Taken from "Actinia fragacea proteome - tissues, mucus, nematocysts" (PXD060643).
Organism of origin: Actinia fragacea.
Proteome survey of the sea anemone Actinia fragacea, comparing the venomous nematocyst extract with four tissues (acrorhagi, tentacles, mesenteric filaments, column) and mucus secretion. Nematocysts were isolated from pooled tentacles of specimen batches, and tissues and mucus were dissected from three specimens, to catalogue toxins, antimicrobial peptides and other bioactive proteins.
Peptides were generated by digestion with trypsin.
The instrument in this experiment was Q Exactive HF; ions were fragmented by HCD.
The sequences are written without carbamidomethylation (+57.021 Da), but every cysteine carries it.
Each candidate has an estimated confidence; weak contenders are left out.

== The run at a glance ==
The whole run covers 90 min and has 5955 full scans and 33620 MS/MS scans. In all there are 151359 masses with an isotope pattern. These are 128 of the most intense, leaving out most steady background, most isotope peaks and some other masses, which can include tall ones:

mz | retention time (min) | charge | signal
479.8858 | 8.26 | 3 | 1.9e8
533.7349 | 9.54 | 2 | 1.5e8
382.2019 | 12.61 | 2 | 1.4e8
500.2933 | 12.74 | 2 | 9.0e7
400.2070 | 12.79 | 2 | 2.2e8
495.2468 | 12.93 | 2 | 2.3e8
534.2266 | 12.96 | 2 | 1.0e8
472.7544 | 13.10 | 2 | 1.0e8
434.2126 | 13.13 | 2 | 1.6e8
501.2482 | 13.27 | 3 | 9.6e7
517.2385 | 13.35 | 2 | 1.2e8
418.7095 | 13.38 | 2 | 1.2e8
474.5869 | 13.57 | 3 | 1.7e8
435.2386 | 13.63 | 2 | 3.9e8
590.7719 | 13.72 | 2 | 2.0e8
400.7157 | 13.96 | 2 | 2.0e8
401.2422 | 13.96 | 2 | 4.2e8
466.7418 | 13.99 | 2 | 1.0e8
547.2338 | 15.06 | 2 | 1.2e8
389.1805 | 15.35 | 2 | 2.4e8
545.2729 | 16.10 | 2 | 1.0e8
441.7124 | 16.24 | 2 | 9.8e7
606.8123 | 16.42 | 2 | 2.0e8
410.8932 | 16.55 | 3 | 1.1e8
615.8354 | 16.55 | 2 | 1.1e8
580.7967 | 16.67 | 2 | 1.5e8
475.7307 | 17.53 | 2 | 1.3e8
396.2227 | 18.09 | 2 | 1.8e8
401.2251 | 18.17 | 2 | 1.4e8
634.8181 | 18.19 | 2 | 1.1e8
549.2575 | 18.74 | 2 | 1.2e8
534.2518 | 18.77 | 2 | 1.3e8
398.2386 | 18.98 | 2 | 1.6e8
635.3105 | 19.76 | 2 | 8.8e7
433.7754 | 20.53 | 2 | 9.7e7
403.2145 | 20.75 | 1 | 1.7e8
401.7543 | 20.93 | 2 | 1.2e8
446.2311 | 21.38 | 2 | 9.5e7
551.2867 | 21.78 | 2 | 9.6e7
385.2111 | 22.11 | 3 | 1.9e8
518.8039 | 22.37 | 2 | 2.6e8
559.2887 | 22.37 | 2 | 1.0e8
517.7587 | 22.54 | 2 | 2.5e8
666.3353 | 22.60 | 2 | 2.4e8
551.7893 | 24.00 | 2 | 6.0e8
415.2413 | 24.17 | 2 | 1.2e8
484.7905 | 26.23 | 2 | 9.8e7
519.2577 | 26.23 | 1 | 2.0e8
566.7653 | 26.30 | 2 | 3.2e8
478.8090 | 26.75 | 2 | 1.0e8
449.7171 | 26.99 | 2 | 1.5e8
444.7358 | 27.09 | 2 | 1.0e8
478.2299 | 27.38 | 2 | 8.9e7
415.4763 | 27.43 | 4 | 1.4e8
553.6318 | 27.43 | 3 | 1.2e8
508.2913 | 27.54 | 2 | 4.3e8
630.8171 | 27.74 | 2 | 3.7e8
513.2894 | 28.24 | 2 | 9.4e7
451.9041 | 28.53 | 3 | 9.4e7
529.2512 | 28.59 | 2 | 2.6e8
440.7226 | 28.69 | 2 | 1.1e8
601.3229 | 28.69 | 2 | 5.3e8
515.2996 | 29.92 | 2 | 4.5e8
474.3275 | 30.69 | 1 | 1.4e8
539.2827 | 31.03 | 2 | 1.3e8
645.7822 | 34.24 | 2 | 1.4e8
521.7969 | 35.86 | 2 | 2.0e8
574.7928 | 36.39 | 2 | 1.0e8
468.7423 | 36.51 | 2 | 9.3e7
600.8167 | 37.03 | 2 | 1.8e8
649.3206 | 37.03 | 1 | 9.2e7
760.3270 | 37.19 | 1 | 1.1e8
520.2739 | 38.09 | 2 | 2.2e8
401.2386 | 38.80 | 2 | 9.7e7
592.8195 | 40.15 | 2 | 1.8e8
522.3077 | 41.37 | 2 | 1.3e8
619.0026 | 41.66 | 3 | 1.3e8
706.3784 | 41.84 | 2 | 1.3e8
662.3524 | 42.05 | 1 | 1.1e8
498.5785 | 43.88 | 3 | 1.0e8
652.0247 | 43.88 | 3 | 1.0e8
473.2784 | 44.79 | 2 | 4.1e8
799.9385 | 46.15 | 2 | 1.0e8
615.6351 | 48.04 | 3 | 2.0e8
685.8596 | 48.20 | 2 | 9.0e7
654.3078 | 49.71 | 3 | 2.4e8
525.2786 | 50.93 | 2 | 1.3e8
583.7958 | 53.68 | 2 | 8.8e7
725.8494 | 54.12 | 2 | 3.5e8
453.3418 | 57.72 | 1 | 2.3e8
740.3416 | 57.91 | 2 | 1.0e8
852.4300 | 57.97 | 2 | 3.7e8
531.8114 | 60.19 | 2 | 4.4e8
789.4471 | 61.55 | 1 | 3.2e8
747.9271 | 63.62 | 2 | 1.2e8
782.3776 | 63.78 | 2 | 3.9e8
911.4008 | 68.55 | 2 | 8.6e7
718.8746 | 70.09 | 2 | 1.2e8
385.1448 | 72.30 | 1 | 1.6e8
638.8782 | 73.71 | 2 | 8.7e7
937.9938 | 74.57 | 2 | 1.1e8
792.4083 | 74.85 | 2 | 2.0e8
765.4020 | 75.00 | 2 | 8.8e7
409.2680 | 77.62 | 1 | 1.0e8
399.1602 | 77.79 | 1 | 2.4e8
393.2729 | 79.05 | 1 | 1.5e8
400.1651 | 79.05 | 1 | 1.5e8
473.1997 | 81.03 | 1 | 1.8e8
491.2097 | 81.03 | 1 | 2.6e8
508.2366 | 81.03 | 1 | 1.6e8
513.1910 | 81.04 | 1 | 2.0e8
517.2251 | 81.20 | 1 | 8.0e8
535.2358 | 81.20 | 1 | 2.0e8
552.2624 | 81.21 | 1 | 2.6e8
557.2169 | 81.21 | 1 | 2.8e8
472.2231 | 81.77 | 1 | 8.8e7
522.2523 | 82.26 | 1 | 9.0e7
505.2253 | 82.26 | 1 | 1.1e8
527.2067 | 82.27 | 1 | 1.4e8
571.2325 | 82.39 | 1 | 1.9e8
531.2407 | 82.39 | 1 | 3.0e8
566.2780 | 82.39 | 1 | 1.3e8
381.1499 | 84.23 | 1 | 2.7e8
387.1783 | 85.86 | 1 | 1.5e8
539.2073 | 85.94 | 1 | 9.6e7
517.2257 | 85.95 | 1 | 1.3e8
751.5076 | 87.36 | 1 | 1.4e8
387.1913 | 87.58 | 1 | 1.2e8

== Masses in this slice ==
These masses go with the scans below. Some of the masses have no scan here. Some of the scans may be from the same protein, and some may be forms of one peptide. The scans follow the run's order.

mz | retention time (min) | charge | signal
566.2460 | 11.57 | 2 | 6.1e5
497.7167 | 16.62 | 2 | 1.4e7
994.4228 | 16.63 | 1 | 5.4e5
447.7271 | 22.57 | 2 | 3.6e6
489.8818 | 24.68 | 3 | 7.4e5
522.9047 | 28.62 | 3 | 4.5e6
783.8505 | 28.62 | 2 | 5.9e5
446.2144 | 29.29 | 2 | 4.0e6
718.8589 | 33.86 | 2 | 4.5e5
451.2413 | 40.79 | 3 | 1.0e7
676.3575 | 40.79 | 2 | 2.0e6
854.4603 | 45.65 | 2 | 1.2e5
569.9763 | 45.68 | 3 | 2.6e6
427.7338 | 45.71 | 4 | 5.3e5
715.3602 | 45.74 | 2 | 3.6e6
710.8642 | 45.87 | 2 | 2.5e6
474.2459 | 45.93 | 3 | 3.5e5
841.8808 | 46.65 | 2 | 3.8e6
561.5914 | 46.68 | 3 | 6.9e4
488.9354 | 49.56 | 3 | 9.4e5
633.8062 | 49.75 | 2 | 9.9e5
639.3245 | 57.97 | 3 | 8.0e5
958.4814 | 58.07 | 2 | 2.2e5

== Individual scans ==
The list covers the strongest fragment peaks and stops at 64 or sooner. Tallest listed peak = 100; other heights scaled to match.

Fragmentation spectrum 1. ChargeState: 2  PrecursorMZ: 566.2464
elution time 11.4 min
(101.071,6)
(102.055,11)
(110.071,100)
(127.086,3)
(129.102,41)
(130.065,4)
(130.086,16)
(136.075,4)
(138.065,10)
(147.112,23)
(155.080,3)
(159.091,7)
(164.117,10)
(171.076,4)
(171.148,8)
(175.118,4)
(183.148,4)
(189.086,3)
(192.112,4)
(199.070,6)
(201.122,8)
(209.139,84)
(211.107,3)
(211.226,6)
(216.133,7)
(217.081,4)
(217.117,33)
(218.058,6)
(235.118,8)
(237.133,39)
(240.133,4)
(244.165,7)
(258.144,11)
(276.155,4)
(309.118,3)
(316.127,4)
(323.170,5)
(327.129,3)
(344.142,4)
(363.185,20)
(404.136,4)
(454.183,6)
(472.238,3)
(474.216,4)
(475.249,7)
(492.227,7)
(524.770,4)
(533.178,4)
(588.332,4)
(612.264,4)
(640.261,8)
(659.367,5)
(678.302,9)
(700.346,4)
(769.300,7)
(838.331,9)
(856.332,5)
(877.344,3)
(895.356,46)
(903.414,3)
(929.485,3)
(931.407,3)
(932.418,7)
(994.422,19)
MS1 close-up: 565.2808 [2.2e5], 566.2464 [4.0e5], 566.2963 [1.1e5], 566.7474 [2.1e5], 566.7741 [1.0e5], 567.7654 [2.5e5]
What each peak is:
ion	m/z
y1 +K	147.112
y2 +E	276.155
y3 +S	363.185
y4 +E	492.227
y5 +W	678.302
y6 +C	838.331
y7 +G	895.356
y8 +V	994.422
b2 +HV	237.133
b4 +GC	454.183
b5 +W	640.261
b6 +E	769.300
b7 +S	856.332
y1-H2O	129.102
y1-NH3	130.086
y2-H2O	258.144
y4-H2O	474.216
y7-H2O	877.344
a2	209.139
a5	612.264
int(ES-CO)	189.086
int(ES-H2O)	199.070
int(ES)	217.081
int(GC)	218.058
int(WE)	316.127
int(GCW)	404.136
int(GCWE)	533.178
imm. E	102.055
imm. H	110.071
imm. W	159.091
Peptide matches: {"HVGCWESEK": "secure"}

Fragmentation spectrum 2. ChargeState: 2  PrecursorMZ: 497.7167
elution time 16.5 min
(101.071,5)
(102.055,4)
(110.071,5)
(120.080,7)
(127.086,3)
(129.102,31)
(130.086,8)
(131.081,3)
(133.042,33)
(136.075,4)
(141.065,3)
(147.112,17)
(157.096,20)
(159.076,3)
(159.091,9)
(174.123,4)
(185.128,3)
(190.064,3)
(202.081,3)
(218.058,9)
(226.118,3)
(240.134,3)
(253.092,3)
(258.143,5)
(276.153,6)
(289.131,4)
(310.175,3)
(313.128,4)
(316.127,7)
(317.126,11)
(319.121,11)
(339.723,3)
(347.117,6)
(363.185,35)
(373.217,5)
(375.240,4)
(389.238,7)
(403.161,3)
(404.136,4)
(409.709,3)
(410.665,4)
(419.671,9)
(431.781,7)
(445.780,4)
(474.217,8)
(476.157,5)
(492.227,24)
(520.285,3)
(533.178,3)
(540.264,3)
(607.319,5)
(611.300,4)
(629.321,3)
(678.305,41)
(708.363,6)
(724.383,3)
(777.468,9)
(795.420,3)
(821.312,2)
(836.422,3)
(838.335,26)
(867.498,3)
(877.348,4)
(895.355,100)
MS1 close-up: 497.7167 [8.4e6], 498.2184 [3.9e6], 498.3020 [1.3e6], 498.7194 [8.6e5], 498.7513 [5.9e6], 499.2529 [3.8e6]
Against scan 1, this peptide measures about 137.06 Da lighter. Recurring here: that scan's y1, y2, y3, y4, y5, y6 and y7. Moved by the same mass: scan 1's b4 to 317.126 (b3 here).
What each peak is:
ion	m/z
y1 +K	147.112
y2 +E	276.153
y3 +S	363.185
y4 +E	492.227
y5 +W	678.305
y6 +C	838.335
y6(2+)	419.671
y7 +G	895.355
b2 +VG	157.096
b3 +C	317.126
y1-NH3	130.086
y2-H2O	258.143
y4-H2O	474.217
y6-NH3	821.312
y6-H2O(2+)	410.665
y7-H2O	877.348
a2	129.102
a3	289.131
int(GC-CO)	190.064
int(GC)	218.058
int(WE)	316.127
int(CW-CO)	319.121
int(CW)	347.117
int(WES)	403.161
int(GCW)	404.136
int(CWE)	476.157
int(GCWE)	533.178
imm. E	102.055
imm. C(cam)	133.042
imm. W	159.091
Peptide matches: {"VGCWESEK": "secure"}

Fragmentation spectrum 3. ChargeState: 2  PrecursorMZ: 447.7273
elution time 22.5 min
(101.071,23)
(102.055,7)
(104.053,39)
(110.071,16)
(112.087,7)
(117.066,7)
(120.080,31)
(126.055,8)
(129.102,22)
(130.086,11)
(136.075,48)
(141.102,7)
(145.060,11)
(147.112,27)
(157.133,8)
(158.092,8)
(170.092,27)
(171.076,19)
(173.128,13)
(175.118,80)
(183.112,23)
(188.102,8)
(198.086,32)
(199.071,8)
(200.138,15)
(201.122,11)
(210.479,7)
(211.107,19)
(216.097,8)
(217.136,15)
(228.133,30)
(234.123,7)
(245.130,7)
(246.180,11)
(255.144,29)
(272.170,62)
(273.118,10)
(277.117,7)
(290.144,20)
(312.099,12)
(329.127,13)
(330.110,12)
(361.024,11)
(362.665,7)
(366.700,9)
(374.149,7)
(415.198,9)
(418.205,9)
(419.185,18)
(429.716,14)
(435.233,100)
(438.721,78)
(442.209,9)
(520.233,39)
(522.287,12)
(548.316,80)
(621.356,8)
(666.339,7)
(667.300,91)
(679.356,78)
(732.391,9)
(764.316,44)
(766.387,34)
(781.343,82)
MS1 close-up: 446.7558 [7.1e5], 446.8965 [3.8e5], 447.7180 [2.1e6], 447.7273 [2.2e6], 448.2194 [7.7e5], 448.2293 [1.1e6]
What each peak is:
ion	m/z
y1 +R	175.118
y2 +P	272.170
y3 +Y	435.233
y4 +I	548.316
y5 +M	679.356
y6 +S	766.387
b2 +QS	216.097
y1-NH3	158.092
y2-NH3	255.144
y3-NH3	418.205
b2-H2O	198.086
b2-NH3	199.071
b3-H2O	329.127
b3-NH3	330.110
b4-H2O	442.209
a1	101.071
a2	188.102
p-H2O(2+)	438.721
int(MI-CO)	217.136
int(MI)	245.130
imm. M	104.053
imm. R-NH3	112.087
imm. Y	136.075
Peptide matches: {"QSMIYPR": "secure"}

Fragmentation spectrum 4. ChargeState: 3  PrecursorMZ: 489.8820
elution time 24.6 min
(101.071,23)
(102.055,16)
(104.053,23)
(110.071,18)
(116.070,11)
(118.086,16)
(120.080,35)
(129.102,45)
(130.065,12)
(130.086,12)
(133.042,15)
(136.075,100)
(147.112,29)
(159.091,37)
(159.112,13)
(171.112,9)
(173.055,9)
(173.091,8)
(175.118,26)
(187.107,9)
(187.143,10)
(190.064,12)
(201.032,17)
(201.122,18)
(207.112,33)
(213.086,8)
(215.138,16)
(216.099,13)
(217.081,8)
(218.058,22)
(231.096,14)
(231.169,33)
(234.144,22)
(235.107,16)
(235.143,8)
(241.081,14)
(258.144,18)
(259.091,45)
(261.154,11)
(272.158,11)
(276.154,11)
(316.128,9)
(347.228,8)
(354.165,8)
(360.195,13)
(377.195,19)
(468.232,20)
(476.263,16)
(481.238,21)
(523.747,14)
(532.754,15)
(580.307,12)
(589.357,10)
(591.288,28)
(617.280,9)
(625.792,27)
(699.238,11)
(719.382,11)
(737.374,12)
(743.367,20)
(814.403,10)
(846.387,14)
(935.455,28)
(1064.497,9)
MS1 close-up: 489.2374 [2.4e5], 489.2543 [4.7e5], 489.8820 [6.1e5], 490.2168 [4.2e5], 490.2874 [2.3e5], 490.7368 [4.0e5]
What each peak is:
ion	m/z
y1 +R	175.118
y3 +AM	377.195
y4 +V	476.263
y5 +D	591.288
y6 +K	719.382
y6(2+)	360.195
y8 +SE	935.455
y8(2+)	468.232
y9 +E	1064.497
y9(2+)	532.754
y10(2+) +W	625.792
b2 +GC	218.058
y9-H2O(2+)	523.747
y10-NH3(2+)	617.280
a2	190.064
imm. E	102.055
imm. M	104.053
imm. C(cam)	133.042
imm. W	159.091
Peptide matches: {"GCWESEKDVAMR": "secure"}

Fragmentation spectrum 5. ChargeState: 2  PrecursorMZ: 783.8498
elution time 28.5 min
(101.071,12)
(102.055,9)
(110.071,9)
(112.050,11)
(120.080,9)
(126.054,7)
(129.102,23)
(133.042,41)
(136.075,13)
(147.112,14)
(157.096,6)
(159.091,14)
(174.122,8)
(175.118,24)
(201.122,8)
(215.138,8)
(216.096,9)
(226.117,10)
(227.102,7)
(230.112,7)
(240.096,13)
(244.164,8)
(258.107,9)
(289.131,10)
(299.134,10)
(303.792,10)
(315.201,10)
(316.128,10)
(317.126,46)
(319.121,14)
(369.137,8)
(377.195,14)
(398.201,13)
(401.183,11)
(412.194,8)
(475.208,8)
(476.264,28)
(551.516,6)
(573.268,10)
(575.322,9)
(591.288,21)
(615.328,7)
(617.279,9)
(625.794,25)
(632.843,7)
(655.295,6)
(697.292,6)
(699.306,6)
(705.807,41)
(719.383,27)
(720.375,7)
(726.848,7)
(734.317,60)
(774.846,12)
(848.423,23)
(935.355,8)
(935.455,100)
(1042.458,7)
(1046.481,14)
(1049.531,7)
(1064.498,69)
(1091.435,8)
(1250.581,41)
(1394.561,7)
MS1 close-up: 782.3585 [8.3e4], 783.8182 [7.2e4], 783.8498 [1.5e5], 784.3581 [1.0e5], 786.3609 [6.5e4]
Against scan 4, this peptide measures about 99.06 Da heavier. Shared peaks include scan 4's y1, y3, y4, y5, y6, y8, y9 and y10(2+). Shifted by that mass: scan 4's b2 to 317.126 (b3 here).
What each peak is:
ion	m/z
y1 +R	175.118
y3 +AM	377.195
y4 +V	476.264
y5 +D	591.288
y6 +K	719.383
y7 +E	848.423
y8 +S	935.455
y9 +E	1064.498
y10 +W	1250.581
y10(2+)	625.794
y11(2+) +C	705.807
y12(2+) +G	734.317
b2 +VG	157.096
b3 +C	317.126
b9	1091.435
y9-H2O	1046.481
y10-NH3(2+)	617.279
y11-NH3(2+)	697.292
a2	129.102
a3	289.131
p-H2O(2+)	774.846
int(WE)	316.128
imm. E	102.055
imm. C(cam)	133.042
imm. W	159.091
Peptide matches: {"VGCWESEKDVAMR": "secure"}

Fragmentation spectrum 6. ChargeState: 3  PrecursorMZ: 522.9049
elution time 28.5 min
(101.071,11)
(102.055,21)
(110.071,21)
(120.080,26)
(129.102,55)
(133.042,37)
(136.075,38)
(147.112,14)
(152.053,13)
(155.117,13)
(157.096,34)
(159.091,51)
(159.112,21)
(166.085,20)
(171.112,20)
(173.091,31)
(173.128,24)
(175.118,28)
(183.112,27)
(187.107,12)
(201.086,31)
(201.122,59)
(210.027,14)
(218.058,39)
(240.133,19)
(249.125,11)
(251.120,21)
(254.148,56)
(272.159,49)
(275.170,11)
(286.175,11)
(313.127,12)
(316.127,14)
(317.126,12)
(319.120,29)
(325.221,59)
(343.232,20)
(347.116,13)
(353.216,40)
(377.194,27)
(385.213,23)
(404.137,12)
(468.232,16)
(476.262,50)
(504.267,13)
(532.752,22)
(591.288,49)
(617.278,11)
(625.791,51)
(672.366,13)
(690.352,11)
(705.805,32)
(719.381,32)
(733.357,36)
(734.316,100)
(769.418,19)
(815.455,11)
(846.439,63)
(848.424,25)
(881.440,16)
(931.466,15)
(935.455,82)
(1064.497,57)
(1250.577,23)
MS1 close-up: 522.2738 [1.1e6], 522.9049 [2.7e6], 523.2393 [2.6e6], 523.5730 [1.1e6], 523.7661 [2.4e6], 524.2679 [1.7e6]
Same neutral mass as scan 5, at another charge and at about the same time. The peaks in common include that scan's y6, y7, y8, y9, y10, y10(2+), y11(2+) and y12(2+).
What each peak is:
ion	m/z
y1 +R	175.118
y3 +AM	377.194
y4 +V	476.262
y5 +D	591.288
y6 +K	719.381
y7 +E	848.424
y8 +S	935.455
y8(2+)	468.232
y9 +E	1064.497
y9(2+)	532.752
y10 +W	1250.577
y10(2+)	625.791
y11(2+) +C	705.805
y12(2+) +G	734.316
b2 +VG	157.096
b3 +C	317.126
y10-NH3(2+)	617.278
a2	129.102
int(VA)	171.112
int(GC)	218.058
int(WE)	316.127
int(CW-CO)	319.120
int(CW)	347.116
int(GCW)	404.137
imm. E	102.055
imm. C(cam)	133.042
imm. W	159.091
Peptide matches: {"VGCWESEKDVAMR": "secure"}

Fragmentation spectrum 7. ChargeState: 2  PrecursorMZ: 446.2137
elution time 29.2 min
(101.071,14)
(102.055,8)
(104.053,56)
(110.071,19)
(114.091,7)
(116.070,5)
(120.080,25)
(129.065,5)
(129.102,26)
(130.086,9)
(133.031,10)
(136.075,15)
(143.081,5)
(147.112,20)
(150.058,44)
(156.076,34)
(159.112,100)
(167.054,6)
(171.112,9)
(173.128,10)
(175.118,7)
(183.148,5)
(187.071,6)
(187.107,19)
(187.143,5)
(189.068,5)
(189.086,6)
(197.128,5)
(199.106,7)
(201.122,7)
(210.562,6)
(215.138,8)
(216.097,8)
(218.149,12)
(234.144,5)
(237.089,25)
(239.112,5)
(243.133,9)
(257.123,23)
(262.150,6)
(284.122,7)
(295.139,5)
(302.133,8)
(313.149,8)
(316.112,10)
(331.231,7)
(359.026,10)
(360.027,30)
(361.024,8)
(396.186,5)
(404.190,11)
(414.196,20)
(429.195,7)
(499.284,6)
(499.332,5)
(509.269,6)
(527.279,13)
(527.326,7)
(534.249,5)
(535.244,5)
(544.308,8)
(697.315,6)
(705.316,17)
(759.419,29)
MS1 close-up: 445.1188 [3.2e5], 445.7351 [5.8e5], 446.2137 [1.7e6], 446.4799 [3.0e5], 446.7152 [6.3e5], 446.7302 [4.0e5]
What each peak is:
ion	m/z
y1 +M	150.058
y2 +S	237.089
b2 +TP	199.106
b4 +SQ	414.196
b5 +L	527.279
b4-H2O	396.186
b5-H2O	509.269
a2	171.112
a5	499.284
int(PSQ-H2O)	295.139
int(PSQ)	313.149
imm. Q	101.071
imm. M	104.053
Peptide matches: {"TPSQLQSM": "secure"}

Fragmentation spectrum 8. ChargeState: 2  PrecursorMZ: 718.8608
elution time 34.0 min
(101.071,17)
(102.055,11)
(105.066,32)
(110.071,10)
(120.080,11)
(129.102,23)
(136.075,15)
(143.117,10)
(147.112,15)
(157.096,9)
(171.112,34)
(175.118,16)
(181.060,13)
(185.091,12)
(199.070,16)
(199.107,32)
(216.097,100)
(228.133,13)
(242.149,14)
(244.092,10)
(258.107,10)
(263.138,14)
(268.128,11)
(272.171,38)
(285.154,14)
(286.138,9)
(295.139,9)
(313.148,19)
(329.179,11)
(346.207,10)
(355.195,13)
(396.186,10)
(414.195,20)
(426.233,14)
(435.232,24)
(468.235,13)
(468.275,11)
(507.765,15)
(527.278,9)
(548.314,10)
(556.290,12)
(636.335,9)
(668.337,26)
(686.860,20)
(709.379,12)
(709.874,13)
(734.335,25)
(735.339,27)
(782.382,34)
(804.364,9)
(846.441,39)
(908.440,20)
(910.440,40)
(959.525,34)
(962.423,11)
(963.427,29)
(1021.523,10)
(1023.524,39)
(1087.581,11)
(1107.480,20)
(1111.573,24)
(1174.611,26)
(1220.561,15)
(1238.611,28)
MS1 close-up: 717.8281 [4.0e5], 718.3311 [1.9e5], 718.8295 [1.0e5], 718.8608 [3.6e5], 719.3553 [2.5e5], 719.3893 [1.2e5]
Against scan 3, this peptide measures about 542.27 Da heavier. Recurring here: scan 3's y1, y2, y3 and y4.
What each peak is:
ion	m/z
y1 +R	175.118
y2 +P	272.171
y3 +Y	435.232
y4 +I	548.314
y6 +SM[+15.9949]	782.382
y7 +Q	910.440
y8 +L	1023.524
y10 +SQ	1238.611
y11(2+) +P	668.337
b2 +TP	199.107
b3 +S	286.138
b4 +Q	414.195
b5 +L	527.278
y7-CH4SO	846.441
y8-CH4SO	959.525
y9-CH4SO	1087.581
y10-CH4SO	1174.611
y11-CH4SO(2+)	636.335
b3-H2O	268.128
b4-H2O	396.186
a2	171.112
p-CH4SO(2+)	686.860
int(PSQ-H2O)	295.139
int(PSQ)	313.148
int(SQL)	329.179
int(PSQL)	426.233
imm. Q	101.071
imm. Y	136.075
Peptide matches: {"TPSQLQSM[+15.9949]IYPR": "secure"}

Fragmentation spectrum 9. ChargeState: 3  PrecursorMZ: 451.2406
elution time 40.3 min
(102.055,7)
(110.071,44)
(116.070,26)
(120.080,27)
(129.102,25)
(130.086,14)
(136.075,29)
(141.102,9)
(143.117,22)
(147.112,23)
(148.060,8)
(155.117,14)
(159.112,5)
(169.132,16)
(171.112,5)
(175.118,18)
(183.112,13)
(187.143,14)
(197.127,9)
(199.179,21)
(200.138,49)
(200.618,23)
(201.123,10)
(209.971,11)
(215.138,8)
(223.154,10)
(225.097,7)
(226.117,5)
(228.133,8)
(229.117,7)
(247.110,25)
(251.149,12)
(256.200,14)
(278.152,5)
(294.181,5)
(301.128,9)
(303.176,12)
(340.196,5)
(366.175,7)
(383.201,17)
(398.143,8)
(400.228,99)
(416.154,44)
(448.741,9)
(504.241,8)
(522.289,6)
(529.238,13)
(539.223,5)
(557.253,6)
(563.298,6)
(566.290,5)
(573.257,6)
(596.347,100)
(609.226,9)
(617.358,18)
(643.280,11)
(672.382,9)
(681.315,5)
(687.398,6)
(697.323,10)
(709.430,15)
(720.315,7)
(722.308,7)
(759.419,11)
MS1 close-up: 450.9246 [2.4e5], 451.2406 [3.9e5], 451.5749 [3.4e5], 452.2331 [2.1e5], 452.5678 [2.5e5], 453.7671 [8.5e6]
What each peak is:
ion	m/z
y1 +R	175.118
y3 +GA	303.176
y4 +P	400.228
y4(2+)	200.618
y6 +PV	596.347
y7 +I	709.430
b2 +NI	228.133
b5 +DYH	643.280
y4-NH3	383.201
a2	200.138
int(PV-CO)	169.132
int(PV)	197.127
int(ID-CO)	201.123
int(HI-CO)	223.154
int(PGA)	226.117
int(ID)	229.117
int(HI)	251.149
int(PVP)	294.181
int(YH)	301.128
int(DYH)	416.154
int(IDYH)	529.238
imm. H	110.071
imm. Y	136.075
Peptide matches: {"NIDYHIPVPGAR": "secure"}

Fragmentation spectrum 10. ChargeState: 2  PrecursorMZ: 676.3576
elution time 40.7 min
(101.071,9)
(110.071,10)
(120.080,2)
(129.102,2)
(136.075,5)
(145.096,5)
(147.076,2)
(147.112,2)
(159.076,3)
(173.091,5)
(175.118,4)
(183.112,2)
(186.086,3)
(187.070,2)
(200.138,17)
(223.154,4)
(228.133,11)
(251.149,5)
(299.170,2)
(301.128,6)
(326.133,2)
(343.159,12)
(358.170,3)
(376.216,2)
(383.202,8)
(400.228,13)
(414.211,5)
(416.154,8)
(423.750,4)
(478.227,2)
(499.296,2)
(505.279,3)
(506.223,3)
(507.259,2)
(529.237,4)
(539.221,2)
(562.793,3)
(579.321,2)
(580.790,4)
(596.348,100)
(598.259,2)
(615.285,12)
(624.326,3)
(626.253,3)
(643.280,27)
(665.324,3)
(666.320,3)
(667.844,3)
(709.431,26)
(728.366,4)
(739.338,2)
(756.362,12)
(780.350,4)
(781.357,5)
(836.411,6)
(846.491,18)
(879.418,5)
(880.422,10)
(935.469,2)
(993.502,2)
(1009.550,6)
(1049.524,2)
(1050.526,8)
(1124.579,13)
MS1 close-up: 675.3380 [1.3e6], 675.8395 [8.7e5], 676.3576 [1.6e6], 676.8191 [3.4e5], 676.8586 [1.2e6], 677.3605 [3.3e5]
The same neutral mass as scan 9, at another charge and at about the same time. The peaks in common include scan 9's b2, b5, y1, y4, y6 and y7.
What each peak is:
ion	m/z
y1 +R	175.118
y4 +PGA	400.228
y5 +V	499.296
y6 +P	596.348
y7 +I	709.431
y8 +H	846.491
y8(2+)	423.750
y9 +Y	1009.550
y9(2+)	505.279
y10 +D	1124.579
y10(2+)	562.793
b2 +NI	228.133
b3 +D	343.159
b4 +Y	506.223
b5 +H	643.280
b6 +I	756.362
y4-NH3	383.202
y6-NH3	579.321
b3-NH3	326.133
b5-NH3	626.253
b6-NH3	739.338
b11-NH3(2+)	580.790
a2	200.138
a4	478.227
a5	615.285
a6	728.366
p-NH3(2+)	667.844
int(HI-CO)	223.154
int(HI)	251.149
int(YH)	301.128
int(YHI)	414.211
int(DYH)	416.154
int(IDYH)	529.237
imm. H	110.071
imm. Y	136.075
Peptide matches: {"NIDYHIPVPGAR": "secure"}

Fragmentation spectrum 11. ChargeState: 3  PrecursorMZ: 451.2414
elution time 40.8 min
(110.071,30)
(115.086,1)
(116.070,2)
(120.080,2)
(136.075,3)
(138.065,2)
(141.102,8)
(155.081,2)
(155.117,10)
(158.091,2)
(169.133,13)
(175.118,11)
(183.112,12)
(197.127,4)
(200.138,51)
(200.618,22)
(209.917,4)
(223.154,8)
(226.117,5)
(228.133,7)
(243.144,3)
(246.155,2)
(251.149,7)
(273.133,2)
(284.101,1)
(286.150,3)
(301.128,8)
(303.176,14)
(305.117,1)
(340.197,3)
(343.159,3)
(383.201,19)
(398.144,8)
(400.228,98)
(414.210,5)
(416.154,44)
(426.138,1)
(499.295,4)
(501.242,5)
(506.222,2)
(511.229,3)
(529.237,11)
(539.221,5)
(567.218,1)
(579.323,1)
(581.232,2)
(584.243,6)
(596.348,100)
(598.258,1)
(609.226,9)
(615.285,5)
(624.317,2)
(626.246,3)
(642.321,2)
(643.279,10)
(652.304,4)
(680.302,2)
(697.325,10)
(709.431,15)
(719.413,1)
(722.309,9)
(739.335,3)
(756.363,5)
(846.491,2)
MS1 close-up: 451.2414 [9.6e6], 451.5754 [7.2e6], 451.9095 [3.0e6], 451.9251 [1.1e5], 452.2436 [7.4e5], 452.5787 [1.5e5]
The same neutral mass as scan 10, at another charge and at about the same time. Shared peaks include scan 10's b5, b6, y1, y4, y5, y6, y7 and y8.
What each peak is:
ion	m/z
y1 +R	175.118
y2 +A	246.155
y3 +G	303.176
y4 +P	400.228
y4(2+)	200.618
y5 +V	499.295
y6 +P	596.348
y7 +I	709.431
y8 +H	846.491
b2 +NI	228.133
b3 +D	343.159
b4 +Y	506.222
b5 +H	643.279
b6 +I	756.363
y1-NH3	158.091
y3-NH3	286.150
y4-NH3	383.201
y6-NH3	579.323
b6-NH3	739.335
a2	200.138
a5	615.285
int(PG)	155.081
int(PV-CO)	169.133
int(PV)	197.127
int(HI-CO)	223.154
int(PGA)	226.117
int(HI)	251.149
int(YH-CO)	273.133
int(YH)	301.128
int(YHI)	414.210
int(DYH)	416.154
int(IDYH)	529.237
imm. H	110.071
imm. Y	136.075
Peptide matches: {"NIDYHIPVPGAR": "secure"}

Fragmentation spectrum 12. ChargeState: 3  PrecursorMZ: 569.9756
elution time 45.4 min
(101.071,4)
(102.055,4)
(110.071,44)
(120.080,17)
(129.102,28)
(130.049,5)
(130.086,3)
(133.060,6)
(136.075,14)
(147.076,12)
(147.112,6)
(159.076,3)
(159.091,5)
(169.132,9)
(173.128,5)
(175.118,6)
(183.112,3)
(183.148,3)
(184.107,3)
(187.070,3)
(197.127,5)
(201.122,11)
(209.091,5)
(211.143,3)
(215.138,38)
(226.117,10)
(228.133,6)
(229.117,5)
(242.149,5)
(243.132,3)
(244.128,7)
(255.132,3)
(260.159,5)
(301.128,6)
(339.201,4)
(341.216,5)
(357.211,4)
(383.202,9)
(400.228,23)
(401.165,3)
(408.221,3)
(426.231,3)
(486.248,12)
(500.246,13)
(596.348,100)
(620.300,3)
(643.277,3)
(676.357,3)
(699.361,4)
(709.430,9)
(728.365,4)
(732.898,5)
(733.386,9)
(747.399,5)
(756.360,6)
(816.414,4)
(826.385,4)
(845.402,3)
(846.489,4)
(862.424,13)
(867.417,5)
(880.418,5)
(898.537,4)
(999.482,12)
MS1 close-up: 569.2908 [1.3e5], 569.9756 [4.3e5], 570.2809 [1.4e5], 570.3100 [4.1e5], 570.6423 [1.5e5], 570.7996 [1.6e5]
Compared with scan 11, this peptide measures about 356.20 Da heavier. Recurring here: that scan's y1, y4, y6, y7 and y8. Moved by the same mass: that scan's b3 to 699.361 (b6 here), b4 to 862.424 (b7 here), b5 to 999.482 (b8 here).
What each peak is:
ion	m/z
y1 +R	175.118
y4 +PGA	400.228
y6 +PV	596.348
y7 +I	709.430
y8 +H	846.489
y12(2+)	676.357
y13(2+) +L	732.898
b2 +DK	244.128
b3 +L	357.211
b6 +NID	699.361
b7 +Y	862.424
b8 +H	999.482
b8(2+)	500.246
y4-NH3	383.202
b2-H2O	226.117
b3-H2O	339.201
b7-NH3	845.402
int(PV-CO)	169.132
int(IP-CO)	183.148
int(PV)	197.127
int(ID-CO)	201.122
int(IP)	211.143
int(LN)	228.133
int(ID)	229.117
int(YH)	301.128
int(LNI)	341.216
imm. H	110.071
imm. Y	136.075
Peptide matches: {"DKLNIDYHIPVPGAR": "secure"}

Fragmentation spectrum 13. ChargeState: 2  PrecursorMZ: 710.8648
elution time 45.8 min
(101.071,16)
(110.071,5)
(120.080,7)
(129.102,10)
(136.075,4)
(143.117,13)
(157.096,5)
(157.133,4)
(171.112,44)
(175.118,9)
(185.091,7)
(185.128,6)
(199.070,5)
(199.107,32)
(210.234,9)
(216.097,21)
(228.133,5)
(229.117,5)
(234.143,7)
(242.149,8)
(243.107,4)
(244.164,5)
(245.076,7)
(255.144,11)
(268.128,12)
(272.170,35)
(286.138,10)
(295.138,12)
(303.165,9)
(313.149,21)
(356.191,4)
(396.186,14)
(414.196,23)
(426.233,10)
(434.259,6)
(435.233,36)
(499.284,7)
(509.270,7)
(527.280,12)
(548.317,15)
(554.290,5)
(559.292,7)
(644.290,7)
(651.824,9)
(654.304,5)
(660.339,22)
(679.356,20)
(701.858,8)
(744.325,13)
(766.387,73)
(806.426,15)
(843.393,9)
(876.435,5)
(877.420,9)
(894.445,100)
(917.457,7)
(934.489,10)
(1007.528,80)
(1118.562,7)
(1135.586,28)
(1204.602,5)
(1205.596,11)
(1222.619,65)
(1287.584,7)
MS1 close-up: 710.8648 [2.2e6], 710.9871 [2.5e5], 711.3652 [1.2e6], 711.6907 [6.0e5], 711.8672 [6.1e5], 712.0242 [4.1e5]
Relative to scan 8, this peptide measures about 15.99 Da lighter. Shared peaks include scan 8's b2, b3, b4, b5, y1, y2, y3 and y4. Shifted by that mass, divided by the ion's charge: that scan's y6 to 766.387, y7 to 894.445, y8 to 1007.528, y10 to 1222.619, y11(2+) to 660.339.
What each peak is:
ion	m/z
y1 +R	175.118
y2 +P	272.170
y3 +Y	435.233
y4 +I	548.317
y5 +M	679.356
y6 +S	766.387
y7 +Q	894.445
y8 +L	1007.528
y9 +Q	1135.586
y10 +S	1222.619
y11(2+) +P	660.339
b2 +TP	199.107
b3 +S	286.138
b4 +Q	414.196
b5 +L	527.280
y2-NH3	255.144
y7-H2O	876.435
y7-NH3	877.420
y9-NH3	1118.562
y9-H2O(2+)	559.292
y10-H2O	1204.602
y10-NH3	1205.596
y11-NH3(2+)	651.824
b3-H2O	268.128
b4-H2O	396.186
b5-H2O	509.270
a2	171.112
a5	499.284
p-H2O(2+)	701.858
int(PS-CO)	157.096
int(PS)	185.091
int(SQ)	216.097
int(QL)	242.149
int(PSQ-H2O)	295.138
int(PSQ)	313.149
int(PSQL)	426.233
int(PSQLQ)	554.290
imm. Q	101.071
imm. Y	136.075
Peptide matches: {"TPSQLQSMIYPR": "secure"}

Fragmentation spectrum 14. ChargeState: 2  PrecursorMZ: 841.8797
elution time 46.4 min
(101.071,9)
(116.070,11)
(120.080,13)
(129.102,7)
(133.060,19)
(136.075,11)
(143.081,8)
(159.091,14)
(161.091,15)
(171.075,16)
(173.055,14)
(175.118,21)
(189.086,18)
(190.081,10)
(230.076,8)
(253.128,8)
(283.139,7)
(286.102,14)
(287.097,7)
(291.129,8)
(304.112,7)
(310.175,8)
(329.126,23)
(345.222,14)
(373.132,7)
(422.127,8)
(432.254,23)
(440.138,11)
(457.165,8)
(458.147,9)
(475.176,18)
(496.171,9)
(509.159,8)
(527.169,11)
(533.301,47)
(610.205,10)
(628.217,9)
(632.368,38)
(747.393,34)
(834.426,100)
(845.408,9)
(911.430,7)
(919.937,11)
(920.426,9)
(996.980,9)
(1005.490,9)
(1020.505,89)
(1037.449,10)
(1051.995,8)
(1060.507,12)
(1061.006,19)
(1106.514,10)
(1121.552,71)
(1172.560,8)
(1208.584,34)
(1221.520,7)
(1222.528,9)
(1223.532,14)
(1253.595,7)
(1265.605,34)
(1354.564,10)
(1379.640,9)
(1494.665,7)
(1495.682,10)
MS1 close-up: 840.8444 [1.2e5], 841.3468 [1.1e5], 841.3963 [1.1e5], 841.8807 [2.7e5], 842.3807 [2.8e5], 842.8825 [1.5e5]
What each peak is:
ion	m/z
y1 +R	175.118
y3 +GL	345.222
y4 +S	432.254
y5 +T	533.301
y6 +V	632.368
y7 +D	747.393
y8 +S	834.426
y9 +W	1020.505
y10 +T	1121.552
y11 +S	1208.584
y12 +G	1265.605
y13 +N	1379.640
y14 +D	1494.665
b2 +ST	189.086
b3 +D	304.112
b5 +NG	475.176
b2-H2O	171.075
b3-H2O	286.102
b5-H2O	457.165
b5-NH3	458.147
a2	161.091
int(DN)	230.076
int(DNG)	287.097
imm. W	159.091
Peptide matches: {"STDNGSTWSDVTSGLR": "secure"}

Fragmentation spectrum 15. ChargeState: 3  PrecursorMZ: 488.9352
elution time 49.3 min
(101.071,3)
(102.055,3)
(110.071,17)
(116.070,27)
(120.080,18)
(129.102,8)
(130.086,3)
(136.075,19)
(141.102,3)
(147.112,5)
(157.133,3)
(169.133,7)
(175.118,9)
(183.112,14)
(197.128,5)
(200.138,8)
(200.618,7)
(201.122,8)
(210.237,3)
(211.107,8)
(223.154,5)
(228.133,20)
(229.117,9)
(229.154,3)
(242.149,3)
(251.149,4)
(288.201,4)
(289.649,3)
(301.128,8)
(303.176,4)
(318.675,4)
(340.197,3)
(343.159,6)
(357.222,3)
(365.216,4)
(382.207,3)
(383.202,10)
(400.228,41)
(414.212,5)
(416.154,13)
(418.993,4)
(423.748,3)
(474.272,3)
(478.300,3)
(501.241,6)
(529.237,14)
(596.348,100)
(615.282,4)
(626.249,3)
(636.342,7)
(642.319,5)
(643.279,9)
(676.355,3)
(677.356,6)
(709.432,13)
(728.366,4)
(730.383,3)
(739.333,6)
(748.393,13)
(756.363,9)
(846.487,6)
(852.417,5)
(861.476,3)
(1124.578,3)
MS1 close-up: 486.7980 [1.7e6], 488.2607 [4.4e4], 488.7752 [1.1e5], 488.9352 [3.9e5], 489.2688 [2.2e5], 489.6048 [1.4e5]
Against scan 11, this peptide measures about 113.08 Da heavier. Recurring here: scan 11's y1, y3, y4, y4(2+), y6, y7 and y8. Shifted by that mass: that scan's b5 to 756.363 (b6 here).
What each peak is:
ion	m/z
y1 +R	175.118
y3 +GA	303.176
y4 +P	400.228
y4(2+)	200.618
y6 +PV	596.348
y7 +I	709.432
y8 +H	846.487
y8(2+)	423.748
y10 +DY	1124.578
y12(2+) +NI	676.355
b2 +LN	228.133
b6	756.363
y4-NH3	383.202
b2-NH3	211.107
b6-NH3	739.333
b7-NH3	852.417
a2	200.138
a6	728.366
int(PV-CO)	169.133
int(PV)	197.128
int(ID-CO)	201.122
int(HI-CO)	223.154
int(ID)	229.117
int(HI)	251.149
int(YH)	301.128
int(NID)	343.159
int(YHI)	414.212
int(DYH)	416.154
int(IDYH)	529.237
imm. H	110.071
imm. Y	136.075
Peptide matches: {"LNIDYHIPVPGAR": "secure"}

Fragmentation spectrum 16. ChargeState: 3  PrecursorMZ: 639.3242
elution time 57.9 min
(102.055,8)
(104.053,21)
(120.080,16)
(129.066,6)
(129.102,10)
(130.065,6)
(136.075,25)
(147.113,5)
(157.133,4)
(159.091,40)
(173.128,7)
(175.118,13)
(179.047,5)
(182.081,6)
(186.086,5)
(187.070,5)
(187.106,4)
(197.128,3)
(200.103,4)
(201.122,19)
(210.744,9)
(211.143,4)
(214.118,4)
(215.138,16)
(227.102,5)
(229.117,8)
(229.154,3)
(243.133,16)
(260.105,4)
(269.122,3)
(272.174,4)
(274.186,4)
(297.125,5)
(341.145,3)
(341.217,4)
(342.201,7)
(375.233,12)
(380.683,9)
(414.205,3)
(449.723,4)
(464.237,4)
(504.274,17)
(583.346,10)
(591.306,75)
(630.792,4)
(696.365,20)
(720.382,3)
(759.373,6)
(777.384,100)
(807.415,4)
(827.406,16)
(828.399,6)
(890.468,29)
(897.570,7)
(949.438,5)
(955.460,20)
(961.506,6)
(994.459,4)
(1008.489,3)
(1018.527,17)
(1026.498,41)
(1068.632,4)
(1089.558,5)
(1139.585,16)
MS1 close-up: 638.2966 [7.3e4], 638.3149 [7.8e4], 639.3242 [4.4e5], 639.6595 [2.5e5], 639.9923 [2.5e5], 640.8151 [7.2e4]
What each peak is:
ion	m/z
y1 +R	175.118
y2 +V	274.186
y3 +T	375.233
y4 +E	504.274
y5 +S	591.306
y6 +W	777.384
y7 +L	890.468
y8 +A	961.506
y9 +G	1018.527
y10 +A	1089.558
b7	696.365
b8 +M	827.406
b8(2+)	414.205
b9(2+) +A	449.723
b10 +G	955.460
b11 +A	1026.498
b12 +L	1139.585
y6-H2O	759.373
y6-NH3(2+)	380.683
b11-H2O	1008.489
int(AG)	129.066
int(TV-CO)	173.128
int(AGA)	200.103
int(TV)	201.122
int(NV)	214.118
int(PE)	227.102
int(AGM)	260.105
int(PEN)	341.145
imm. E	102.055
imm. M	104.053
imm. W	159.091
Peptide matches: {"KPENVAGMAGALWSETVR": "secure"}

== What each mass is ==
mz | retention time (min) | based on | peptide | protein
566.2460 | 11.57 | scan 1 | HVGCWESEK | beta-N-acetylhexosaminidase (A0A6P8IF06)
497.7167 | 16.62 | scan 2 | VGCWESEK | beta-N-acetylhexosaminidase (A0A6P8IF06)
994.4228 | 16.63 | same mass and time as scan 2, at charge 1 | VGCWESEK | beta-N-acetylhexosaminidase (A0A6P8IF06)
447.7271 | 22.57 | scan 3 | QSMIYPR | beta-N-acetylhexosaminidase (A0A6P8IF06)
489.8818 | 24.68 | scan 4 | GCWESEKDVAMR | beta-N-acetylhexosaminidase (A0A6P8IF06)
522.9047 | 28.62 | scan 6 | VGCWESEKDVAMR | beta-N-acetylhexosaminidase (A0A6P8IF06)
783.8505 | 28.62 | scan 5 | VGCWESEKDVAMR | beta-N-acetylhexosaminidase (A0A6P8IF06)
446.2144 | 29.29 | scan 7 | TPSQLQSM | beta-N-acetylhexosaminidase (A0A6P8IF06)
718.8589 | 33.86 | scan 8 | TPSQLQSM[+15.9949]IYPR | beta-N-acetylhexosaminidase (A0A6P8IF06)
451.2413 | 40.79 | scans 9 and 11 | NIDYHIPVPGAR | beta-N-acetylhexosaminidase (A0A6P8IF06)
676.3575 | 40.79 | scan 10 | NIDYHIPVPGAR | beta-N-acetylhexosaminidase (A0A6P8IF06)
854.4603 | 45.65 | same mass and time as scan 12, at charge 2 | DKLNIDYHIPVPGAR | beta-N-acetylhexosaminidase (A0A6P8IF06)
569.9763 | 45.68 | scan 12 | DKLNIDYHIPVPGAR | beta-N-acetylhexosaminidase (A0A6P8IF06)
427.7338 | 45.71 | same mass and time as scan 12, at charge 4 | DKLNIDYHIPVPGAR | beta-N-acetylhexosaminidase (A0A6P8IF06)
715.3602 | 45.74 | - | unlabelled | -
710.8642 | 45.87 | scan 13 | TPSQLQSMIYPR | beta-N-acetylhexosaminidase (A0A6P8IF06)
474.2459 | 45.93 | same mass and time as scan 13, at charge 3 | TPSQLQSMIYPR | beta-N-acetylhexosaminidase (A0A6P8IF06)
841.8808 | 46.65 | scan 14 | STDNGSTWSDVTSGLR | beta-N-acetylhexosaminidase (A0A6P8IF06)
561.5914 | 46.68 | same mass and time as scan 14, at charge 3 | STDNGSTWSDVTSGLR | beta-N-acetylhexosaminidase (A0A6P8IF06)
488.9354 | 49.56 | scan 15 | LNIDYHIPVPGAR | beta-N-acetylhexosaminidase (A0A6P8IF06)
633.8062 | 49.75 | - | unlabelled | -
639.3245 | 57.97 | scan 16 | KPENVAGMAGALWSETVR | beta-N-acetylhexosaminidase (A0A6P8IF06)
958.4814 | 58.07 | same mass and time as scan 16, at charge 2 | KPENVAGMAGALWSETVR | beta-N-acetylhexosaminidase (A0A6P8IF06)

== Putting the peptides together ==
- Scans 1, 2, 3, 4, 5, 6, 7, 8, 9, 10, 11, 12, 13, 14, 15 and 16: 12 peptides of beta-N-acetylhexosaminidase (LOC116300351, A0A6P8IF06, Actinia tenebrosa). These scans cover residues 713-742, 752-765, 789-803 and 823-838 of its 1791 residues.